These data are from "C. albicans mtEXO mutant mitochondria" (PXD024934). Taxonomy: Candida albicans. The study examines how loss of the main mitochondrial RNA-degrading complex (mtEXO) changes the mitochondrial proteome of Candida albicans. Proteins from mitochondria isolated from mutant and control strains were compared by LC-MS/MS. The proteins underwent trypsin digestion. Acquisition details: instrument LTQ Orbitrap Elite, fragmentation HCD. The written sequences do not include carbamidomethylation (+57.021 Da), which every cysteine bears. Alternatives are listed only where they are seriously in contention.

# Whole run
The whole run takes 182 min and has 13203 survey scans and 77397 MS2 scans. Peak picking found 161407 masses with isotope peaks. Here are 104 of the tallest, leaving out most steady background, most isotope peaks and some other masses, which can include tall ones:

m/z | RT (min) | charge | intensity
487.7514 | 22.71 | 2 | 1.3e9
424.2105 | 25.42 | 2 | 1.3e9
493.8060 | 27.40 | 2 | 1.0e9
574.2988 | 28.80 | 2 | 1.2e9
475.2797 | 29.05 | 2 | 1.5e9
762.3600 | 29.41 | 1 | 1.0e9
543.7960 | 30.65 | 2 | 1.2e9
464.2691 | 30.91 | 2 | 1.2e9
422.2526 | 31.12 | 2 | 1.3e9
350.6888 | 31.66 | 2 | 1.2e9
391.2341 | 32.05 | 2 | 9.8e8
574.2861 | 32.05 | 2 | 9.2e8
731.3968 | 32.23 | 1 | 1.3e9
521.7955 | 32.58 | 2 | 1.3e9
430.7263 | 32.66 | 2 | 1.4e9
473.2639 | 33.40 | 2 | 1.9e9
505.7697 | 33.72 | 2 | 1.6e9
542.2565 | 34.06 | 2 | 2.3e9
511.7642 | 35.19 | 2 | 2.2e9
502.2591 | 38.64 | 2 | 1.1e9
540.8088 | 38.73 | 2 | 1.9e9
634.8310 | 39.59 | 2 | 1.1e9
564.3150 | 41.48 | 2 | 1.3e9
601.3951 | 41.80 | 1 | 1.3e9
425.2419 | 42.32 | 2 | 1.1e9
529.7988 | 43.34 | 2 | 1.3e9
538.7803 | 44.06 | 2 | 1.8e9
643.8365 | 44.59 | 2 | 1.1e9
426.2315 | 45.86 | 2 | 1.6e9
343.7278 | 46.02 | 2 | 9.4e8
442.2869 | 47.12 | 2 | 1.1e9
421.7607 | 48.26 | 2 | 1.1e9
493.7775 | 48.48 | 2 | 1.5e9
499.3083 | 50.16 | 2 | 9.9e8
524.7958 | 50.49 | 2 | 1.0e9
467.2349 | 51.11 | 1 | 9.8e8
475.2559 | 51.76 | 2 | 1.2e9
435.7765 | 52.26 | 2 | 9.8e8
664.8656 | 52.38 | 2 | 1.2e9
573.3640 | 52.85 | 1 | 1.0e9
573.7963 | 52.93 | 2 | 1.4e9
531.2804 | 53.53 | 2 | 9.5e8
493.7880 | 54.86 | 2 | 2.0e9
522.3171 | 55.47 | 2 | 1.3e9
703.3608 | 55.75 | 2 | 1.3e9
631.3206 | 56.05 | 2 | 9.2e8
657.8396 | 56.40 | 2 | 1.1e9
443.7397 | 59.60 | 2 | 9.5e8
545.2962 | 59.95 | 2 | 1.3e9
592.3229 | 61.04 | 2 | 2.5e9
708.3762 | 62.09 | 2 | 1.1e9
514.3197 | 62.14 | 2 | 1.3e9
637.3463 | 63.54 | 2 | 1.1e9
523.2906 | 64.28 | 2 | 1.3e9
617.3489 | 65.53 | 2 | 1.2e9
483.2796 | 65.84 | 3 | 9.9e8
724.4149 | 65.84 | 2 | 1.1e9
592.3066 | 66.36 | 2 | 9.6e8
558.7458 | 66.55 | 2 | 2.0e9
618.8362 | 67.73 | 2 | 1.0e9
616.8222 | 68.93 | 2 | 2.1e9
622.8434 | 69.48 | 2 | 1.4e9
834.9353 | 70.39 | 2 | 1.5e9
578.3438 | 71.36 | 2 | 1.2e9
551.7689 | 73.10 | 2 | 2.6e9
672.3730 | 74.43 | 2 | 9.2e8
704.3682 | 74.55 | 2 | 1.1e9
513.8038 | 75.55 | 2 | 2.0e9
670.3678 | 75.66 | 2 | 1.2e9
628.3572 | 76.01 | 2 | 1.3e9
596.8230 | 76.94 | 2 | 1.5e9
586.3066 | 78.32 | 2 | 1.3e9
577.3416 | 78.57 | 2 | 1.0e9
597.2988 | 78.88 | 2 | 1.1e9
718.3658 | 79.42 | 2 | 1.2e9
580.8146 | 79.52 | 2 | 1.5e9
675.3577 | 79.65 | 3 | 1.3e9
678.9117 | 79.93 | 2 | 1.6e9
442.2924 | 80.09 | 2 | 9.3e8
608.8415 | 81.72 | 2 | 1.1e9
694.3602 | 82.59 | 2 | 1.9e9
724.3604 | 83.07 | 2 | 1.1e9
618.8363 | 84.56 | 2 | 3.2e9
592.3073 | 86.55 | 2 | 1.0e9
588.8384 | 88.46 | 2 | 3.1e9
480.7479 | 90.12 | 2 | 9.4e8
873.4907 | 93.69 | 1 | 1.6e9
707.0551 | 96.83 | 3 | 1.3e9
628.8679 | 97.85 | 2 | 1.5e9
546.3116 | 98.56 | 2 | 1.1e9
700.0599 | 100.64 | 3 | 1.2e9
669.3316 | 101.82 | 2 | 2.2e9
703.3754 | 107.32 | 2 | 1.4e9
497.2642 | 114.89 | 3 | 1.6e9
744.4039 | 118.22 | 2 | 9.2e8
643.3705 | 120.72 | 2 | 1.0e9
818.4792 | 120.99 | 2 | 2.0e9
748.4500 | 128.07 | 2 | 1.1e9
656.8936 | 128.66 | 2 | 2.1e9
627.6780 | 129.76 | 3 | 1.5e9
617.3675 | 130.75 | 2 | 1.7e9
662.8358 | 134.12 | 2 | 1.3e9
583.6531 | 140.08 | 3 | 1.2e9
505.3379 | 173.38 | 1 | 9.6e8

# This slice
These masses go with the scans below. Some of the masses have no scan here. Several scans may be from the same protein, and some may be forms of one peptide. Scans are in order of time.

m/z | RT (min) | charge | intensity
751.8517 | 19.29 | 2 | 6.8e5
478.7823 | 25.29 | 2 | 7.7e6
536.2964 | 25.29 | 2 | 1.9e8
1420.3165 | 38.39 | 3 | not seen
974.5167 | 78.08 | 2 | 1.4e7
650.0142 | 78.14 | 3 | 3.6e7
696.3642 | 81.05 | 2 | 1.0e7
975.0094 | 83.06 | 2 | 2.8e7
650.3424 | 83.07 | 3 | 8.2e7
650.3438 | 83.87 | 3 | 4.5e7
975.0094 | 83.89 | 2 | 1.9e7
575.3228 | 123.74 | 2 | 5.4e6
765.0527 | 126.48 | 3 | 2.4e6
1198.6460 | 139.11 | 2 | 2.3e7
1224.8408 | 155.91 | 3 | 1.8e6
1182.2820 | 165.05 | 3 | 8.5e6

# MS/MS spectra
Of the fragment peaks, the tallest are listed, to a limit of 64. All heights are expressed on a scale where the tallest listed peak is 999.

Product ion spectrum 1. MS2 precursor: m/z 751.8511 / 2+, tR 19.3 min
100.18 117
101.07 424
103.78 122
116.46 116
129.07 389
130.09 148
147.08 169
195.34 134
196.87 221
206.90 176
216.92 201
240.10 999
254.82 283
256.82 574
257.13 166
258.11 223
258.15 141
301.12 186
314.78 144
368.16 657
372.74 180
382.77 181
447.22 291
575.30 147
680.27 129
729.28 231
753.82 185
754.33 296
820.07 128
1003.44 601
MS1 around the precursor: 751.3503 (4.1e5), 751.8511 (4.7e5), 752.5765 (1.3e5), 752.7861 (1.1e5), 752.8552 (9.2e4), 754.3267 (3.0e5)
Peptide: not identified

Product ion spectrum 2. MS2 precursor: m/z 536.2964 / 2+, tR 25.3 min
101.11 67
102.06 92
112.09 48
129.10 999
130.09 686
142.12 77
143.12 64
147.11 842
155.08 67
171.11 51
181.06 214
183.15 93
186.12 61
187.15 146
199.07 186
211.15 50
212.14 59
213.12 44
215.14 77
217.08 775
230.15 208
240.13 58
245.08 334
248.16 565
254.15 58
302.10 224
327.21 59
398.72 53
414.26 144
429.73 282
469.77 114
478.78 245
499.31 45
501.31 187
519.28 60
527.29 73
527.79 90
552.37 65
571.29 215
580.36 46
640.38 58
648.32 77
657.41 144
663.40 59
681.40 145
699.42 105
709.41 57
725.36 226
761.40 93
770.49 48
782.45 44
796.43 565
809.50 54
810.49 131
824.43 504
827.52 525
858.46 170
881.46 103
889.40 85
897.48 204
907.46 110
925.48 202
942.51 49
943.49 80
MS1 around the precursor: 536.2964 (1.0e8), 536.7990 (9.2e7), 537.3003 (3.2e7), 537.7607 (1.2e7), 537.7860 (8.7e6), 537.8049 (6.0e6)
Peptide: DEGIRPGVTK, probability 0.99
Annotation: 147.11 is y1, 248.16 is y2, 501.31 is y5, 657.41 is y6, 770.49 is y7, 827.52 is y8, 414.26 is y8²⁺, 478.78 is y9²⁺, 245.08 is b2, 302.10 is b3, 571.29 is b5, 725.36 is b7, 824.43 is b8, 925.48 is b9, 129.10 is y1-H2O, 130.09 is y1-NH3, 230.15 is y2-H2O, 640.38 is y6-NH3, 809.50 is y8-H2O, 810.49 is y8-NH3, 469.77 is y9-H2O²⁺, 907.46 is b9-H2O, 217.08 is a2, 796.43 is a8, 897.48 is a9, 527.29 is p-H2O²⁺, 143.12 is int. GI-CO, 155.08 is int. PG, 171.11 is int. GI, 254.15 is int. PGV, 327.21 is int. GIR, 101.11 is imm. K, 102.06 is imm. E, 112.09 is imm. R-NH3, 527.79 is p-H2O²⁺ M+1
Apparently also in the isolation window: LTPLEKEDK/2 at m/z 536.80, with 215.14 is b2, 519.28 is y4, 648.32 is y5, 761.40 is y6, 858.46 is y7

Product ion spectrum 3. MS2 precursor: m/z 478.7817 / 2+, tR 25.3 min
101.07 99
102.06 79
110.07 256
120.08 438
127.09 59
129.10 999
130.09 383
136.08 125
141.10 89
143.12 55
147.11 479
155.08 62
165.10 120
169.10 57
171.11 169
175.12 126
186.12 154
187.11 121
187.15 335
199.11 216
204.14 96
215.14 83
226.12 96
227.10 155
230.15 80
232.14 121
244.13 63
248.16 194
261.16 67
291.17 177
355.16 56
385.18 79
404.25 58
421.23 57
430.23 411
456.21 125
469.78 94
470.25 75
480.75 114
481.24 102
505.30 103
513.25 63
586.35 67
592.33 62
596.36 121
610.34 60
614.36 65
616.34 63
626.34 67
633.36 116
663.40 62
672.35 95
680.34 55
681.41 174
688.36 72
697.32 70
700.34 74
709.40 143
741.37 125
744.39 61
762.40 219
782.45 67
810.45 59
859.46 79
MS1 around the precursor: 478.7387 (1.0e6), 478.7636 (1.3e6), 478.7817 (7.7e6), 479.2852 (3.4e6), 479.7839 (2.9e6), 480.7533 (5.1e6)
Compared with scan 2, this peptide measures about 115.03 Da lighter. The two peak together, so the shorter may have broken off the longer in the ion source. Shared peaks include that scan's y1 and y2. Shifted by that mass: that scan's b7 to 610.34 (b6 here), b8 to 709.40 (b7 here), b9 to 810.45 (b8 here).
Peptide: EGIRPGVTK, probability 0.98
Annotation: 147.11 is y1, 248.16 is y2, 404.25 is y4, 610.34 is b6, 709.40 is b7, 810.45 is b8, 129.10 is y1-H2O, 130.09 is y1-NH3, 230.15 is y2-H2O, 592.33 is b6-H2O, 102.06 is a1, 681.41 is a7, 782.45 is a8, 469.78 is p-H2O²⁺

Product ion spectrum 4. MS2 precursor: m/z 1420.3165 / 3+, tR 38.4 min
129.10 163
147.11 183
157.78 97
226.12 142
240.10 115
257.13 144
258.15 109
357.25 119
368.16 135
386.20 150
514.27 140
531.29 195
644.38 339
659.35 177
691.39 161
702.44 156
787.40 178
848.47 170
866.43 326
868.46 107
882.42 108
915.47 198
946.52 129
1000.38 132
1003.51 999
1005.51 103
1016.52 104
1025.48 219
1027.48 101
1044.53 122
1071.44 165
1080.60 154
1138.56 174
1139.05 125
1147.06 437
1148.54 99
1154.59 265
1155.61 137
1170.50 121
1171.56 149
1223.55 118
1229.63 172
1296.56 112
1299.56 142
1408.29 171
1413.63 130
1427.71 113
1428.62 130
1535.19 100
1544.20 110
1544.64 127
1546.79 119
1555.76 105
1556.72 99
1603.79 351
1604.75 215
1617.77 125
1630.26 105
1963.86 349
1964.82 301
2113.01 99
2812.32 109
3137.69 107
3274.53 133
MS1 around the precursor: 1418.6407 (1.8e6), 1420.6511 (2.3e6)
Peptide: unknown

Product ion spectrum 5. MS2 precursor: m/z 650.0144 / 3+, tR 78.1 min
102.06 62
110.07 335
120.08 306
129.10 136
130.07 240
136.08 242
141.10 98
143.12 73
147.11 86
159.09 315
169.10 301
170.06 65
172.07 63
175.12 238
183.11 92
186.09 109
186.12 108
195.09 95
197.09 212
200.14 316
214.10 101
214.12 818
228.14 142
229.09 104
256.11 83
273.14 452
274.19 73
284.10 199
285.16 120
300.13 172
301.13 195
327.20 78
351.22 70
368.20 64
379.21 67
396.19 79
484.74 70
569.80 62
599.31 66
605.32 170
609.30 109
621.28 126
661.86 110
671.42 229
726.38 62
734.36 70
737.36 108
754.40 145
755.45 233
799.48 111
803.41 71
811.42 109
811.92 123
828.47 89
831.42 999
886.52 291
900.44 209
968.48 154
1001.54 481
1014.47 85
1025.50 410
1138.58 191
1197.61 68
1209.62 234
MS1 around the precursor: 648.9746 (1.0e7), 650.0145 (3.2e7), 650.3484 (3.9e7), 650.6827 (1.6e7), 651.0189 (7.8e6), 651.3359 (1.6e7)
Peptide: VNLNGGAIALGHPLGCTGAR, probability 0.99
Annotation: 175.12 is y1, 621.28 is y6, 734.36 is y7, 831.42 is y8, 968.48 is y9, 484.74 is y9²⁺, 1025.50 is y10, 1138.58 is y11, 569.80 is y11²⁺, 1209.62 is y12, 605.32 is y12²⁺, 661.86 is y13²⁺, 754.40 is y16²⁺, 811.42 is y17²⁺, 214.12 is b2, 327.20 is b3, 197.09 is b2-NH3, 609.30 is b7-NH3, 186.12 is a2, 172.07 is int. NG, 186.09 is int. GGA, 195.09 is int. GH, 200.14 is int. NL-CO, 228.14 is int. NL, 229.09 is int. NGG, 285.16 is int. LNG, 300.13 is int. NGGA, 110.07 is imm. H, 811.92 is y17²⁺ M+1

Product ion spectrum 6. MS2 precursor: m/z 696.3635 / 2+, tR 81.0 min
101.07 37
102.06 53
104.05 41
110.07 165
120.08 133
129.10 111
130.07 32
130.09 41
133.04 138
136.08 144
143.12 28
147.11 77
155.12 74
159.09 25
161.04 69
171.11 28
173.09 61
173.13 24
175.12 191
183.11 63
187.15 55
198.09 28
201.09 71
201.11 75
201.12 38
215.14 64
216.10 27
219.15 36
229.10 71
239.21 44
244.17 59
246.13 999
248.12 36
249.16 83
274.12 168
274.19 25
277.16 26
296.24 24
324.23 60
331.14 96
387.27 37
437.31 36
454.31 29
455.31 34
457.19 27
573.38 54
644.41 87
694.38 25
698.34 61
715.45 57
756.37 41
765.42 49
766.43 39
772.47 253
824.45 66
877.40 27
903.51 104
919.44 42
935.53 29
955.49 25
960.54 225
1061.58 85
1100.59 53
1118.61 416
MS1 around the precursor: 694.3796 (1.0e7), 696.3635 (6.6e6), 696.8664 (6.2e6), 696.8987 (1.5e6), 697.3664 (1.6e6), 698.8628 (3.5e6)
Peptide: CIGTGMGAASVLVR, probability 0.99
Annotation: 175.12 is y1, 274.19 is y2, 387.27 is y3, 573.38 is y5, 644.41 is y6, 715.45 is y7, 772.47 is y8, 903.51 is y9, 960.54 is y10, 1061.58 is y11, 1118.61 is y12, 274.12 is b2, 331.14 is b3, 1100.59 is y12-H2O, 133.04 is a1, 246.13 is a2, 143.12 is int. IG-CO, 171.11 is int. IG, 198.09 is int. GTG-H2O, 216.10 is int. GTG, 104.05 is imm. M

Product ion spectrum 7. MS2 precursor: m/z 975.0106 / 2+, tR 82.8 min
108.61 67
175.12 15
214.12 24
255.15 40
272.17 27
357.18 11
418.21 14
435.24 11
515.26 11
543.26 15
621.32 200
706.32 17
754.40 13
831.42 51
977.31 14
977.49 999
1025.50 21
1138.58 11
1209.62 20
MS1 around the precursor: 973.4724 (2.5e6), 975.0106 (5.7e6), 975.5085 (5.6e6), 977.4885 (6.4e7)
Relative to scan 5, the neutral mass is about 0.99 Da heavier. Recurring here: that scan's b2, y1, y8, y10, y11, y12 and y16²⁺.
Peptide: VNLN(deam)GGAIALGHPLGCTGAR, probability 0.85 or other, probability 0.15
Annotation: 175.12 is y1, 831.42 is y8, 1025.50 is y10, 1138.58 is y11, 1209.62 is y12, 754.40 is y16²⁺, 214.12 is b2

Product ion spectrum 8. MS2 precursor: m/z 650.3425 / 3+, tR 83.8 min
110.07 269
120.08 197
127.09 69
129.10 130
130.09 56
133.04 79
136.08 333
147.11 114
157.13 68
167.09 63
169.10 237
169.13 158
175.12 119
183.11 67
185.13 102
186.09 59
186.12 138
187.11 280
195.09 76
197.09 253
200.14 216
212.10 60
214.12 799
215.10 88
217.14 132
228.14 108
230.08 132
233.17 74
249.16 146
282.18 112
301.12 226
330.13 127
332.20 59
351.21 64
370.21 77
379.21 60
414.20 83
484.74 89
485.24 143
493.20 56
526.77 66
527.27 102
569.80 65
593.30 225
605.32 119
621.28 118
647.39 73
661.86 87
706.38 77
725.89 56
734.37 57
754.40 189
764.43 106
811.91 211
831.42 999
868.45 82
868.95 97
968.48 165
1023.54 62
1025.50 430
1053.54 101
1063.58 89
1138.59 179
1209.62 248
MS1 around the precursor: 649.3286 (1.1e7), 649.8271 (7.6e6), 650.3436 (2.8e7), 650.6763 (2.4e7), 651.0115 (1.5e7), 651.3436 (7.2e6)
The same neutral mass as scan 7, in a different charge state. Recurring here: that scan's b2, y1, y8, y10, y11, y12 and y16²⁺.
Peptide: VNLN(deam)GGAIALGHPLGCTGAR, probability 0.99
Annotation: 175.12 is y1, 621.28 is y6, 734.37 is y7, 831.42 is y8, 968.48 is y9, 484.74 is y9²⁺, 1025.50 is y10, 1138.59 is y11, 569.80 is y11²⁺, 1209.62 is y12, 605.32 is y12²⁺, 661.86 is y13²⁺, 725.89 is y15²⁺, 754.40 is y16²⁺, 811.91 is y17²⁺, 868.45 is y18²⁺, 214.12 is b2, 197.09 is b2-NH3, 186.12 is a2, 157.13 is int. AI-CO, 167.09 is int. GH-CO, 185.13 is int. AI, 186.09 is int. GGA, 195.09 is int. GH, 200.14 is int. NL-CO, 228.14 is int. NL, 230.08 is int. N(deam)GG, 301.12 is int. N(deam)GGA, 379.21 is int. ALGH, 110.07 is imm. H, 133.04 is imm. C(cam), 868.95 is y18²⁺ M+1

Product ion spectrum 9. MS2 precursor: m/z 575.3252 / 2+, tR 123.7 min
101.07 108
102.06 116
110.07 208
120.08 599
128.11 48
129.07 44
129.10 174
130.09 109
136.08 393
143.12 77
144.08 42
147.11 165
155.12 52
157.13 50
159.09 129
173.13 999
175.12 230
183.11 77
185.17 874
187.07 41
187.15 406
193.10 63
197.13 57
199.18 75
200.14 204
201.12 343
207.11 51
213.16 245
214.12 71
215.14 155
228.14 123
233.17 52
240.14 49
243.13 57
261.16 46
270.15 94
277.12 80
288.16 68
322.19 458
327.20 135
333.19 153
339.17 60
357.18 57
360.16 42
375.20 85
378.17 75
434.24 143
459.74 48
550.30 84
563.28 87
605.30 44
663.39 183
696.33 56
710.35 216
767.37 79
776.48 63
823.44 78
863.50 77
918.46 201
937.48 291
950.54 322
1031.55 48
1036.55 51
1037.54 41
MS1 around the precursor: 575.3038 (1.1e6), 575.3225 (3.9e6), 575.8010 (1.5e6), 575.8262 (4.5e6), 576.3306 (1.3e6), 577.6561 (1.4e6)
Peptide: LVNLFETWK, probability 0.90
Annotation: 147.11 is y1, 333.19 is y2, 434.24 is y3, 563.28 is y4, 710.35 is y5, 823.44 is y6, 937.48 is y7, 1036.55 is y8, 213.16 is b2, 327.20 is b3, 129.10 is y1-H2O, 130.09 is y1-NH3, 185.17 is a2, 360.16 is int. FET-H2O, 375.20 is int. NLF, 378.17 is int. FET, 102.06 is imm. E, 120.08 is imm. F, 159.09 is imm. W

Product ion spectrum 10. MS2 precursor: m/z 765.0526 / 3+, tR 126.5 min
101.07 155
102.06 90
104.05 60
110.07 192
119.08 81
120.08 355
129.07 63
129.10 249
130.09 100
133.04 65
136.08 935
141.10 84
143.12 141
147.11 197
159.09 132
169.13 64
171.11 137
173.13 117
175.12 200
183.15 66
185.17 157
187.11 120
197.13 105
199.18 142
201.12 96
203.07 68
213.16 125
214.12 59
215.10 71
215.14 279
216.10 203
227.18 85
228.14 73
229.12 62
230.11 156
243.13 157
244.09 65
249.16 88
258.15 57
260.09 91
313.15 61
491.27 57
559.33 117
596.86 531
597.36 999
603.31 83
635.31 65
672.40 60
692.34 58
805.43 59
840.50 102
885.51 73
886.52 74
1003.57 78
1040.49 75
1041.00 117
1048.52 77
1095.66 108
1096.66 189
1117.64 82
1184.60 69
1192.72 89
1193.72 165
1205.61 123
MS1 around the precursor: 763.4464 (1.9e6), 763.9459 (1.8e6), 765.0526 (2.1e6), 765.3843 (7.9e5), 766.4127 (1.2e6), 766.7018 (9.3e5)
Peptide: SDGVSSAGNSSQVSDGAALVLLMK, probability 0.60 or other, probability 0.40
Annotation: 147.11 is y1, 1117.64 is y11, 559.33 is y11²⁺, 203.07 is b2, 260.09 is b3, 129.10 is y1-H2O, 130.09 is y1-NH3, 101.07 is imm. Q, 104.05 is imm. M

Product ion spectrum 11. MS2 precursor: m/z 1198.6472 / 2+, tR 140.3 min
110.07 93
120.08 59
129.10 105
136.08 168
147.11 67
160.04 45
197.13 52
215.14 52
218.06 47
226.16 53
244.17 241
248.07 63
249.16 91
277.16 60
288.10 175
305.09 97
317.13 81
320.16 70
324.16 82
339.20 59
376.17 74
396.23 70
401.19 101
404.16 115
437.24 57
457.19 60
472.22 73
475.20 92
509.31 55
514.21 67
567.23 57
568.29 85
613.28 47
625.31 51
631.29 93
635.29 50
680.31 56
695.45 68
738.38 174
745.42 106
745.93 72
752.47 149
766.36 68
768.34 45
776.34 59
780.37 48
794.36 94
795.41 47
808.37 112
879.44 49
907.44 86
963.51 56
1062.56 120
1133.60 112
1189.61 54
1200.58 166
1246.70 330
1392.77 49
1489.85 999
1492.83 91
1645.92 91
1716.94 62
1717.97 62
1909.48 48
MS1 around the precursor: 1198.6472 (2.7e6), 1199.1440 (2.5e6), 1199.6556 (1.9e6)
Peptide: YISCGVAGVPPEIMGIGPAVAIPK, probability 0.90
Annotation: 147.11 is y1, 244.17 is y2, 695.45 is y7, 752.47 is y8, 1489.85 is y15, 745.42 is y15²⁺, 1645.92 is y17, 277.16 is b2, 680.31 is b6, 808.37 is b8, 907.44 is b9, 129.10 is y1-H2O, 226.16 is y2-H2O, 249.16 is a2, 780.37 is a8, 879.44 is a9, 305.09 is int. SCG, 317.13 is int. CGV, 324.16 is int. PPE, 339.20 is int. IGPA, 404.16 is int. SCGV, 437.24 is int. PPEI, 568.29 is int. PPEIM, 136.08 is imm. Y

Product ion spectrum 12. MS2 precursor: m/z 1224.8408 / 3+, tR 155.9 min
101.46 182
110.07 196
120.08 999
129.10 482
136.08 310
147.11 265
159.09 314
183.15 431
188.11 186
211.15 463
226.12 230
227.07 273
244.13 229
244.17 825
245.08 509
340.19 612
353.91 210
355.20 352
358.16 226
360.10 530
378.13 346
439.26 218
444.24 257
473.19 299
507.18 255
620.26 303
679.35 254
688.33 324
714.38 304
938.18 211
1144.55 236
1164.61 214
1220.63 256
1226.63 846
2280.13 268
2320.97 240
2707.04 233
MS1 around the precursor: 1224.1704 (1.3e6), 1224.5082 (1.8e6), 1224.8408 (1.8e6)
Peptide: FDDEILPIEVFQEDEDAEDEDEDEDEDAEPK picked at isotope +3, probability 0.60 or other, probability 0.40
Annotation: 147.11 is y1, 244.17 is y2, 444.24 is y4, 688.33 is y6, 378.13 is b3, 507.18 is b4, 620.26 is b5, 129.10 is y1-H2O, 355.20 is y3-H2O, 340.19 is int. PIE, 358.16 is int. DEI, 360.10 is int. DDE, 439.26 is int. PIEV, 473.19 is int. DDEI, 120.08 is imm. F

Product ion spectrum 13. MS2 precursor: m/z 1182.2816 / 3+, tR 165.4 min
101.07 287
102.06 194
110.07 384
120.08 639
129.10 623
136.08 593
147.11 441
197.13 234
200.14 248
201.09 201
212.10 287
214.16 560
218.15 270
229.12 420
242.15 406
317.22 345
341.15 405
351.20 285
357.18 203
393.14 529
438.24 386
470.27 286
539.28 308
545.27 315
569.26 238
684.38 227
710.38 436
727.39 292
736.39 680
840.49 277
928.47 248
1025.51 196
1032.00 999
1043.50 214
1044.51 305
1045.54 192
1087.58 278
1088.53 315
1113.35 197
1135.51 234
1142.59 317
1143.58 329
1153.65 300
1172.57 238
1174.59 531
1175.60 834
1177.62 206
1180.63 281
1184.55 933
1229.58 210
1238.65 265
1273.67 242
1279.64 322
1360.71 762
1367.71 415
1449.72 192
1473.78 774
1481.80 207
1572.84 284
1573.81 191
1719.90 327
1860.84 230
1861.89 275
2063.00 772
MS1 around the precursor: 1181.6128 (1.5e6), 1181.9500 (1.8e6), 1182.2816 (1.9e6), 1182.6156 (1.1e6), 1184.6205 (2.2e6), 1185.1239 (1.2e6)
Peptide: unassigned

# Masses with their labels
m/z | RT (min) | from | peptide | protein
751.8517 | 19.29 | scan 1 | no label | -
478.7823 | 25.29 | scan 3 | EGIRPGVTK | FOX3
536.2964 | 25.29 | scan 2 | DEGIRPGVTK | FOX3
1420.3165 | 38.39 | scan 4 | no label | -
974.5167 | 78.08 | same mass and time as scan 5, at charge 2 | VNLNGGAIALGHPLGCTGAR | FOX3
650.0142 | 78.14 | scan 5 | VNLNGGAIALGHPLGCTGAR | FOX3
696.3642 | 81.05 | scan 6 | CIGTGMGAASVLVR | FOX3
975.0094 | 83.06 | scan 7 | VNLN(deam)GGAIALGHPLGCTGAR | FOX3
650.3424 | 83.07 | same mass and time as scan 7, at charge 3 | VNLN(deam)GGAIALGHPLGCTGAR | FOX3
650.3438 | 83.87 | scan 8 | VNLN(deam)GGAIALGHPLGCTGAR | FOX3
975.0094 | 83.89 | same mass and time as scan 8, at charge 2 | VNLN(deam)GGAIALGHPLGCTGAR | FOX3
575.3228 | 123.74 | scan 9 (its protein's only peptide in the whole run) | LVNLFETWK | CID domain-containing protein (A0A1D8PPQ9) (rests on one peptide)
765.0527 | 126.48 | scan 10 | SDGVSSAGNSSQVSDGAALVLLMK (uncertain) | FOX3, if the peptide is right
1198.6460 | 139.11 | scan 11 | YISCGVAGVPPEIMGIGPAVAIPK | FOX3
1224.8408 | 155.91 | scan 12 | FDDEILPIEVFQEDEDAEDEDEDEDEDAEPK picked at isotope +3 (uncertain) | FOX3, if the peptide is right
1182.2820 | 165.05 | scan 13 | no label | -

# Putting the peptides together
- Scans 2, 3, 5, 6, 7, 8 and 11: 5 peptides of acetyl-CoA C-acyltransferase (FOX3, Q5AJ90). These scans cover residues 236-245, 295-318, 357-376 and 396-409 of its 410 residues. Scans 10 and 12 may belong here too.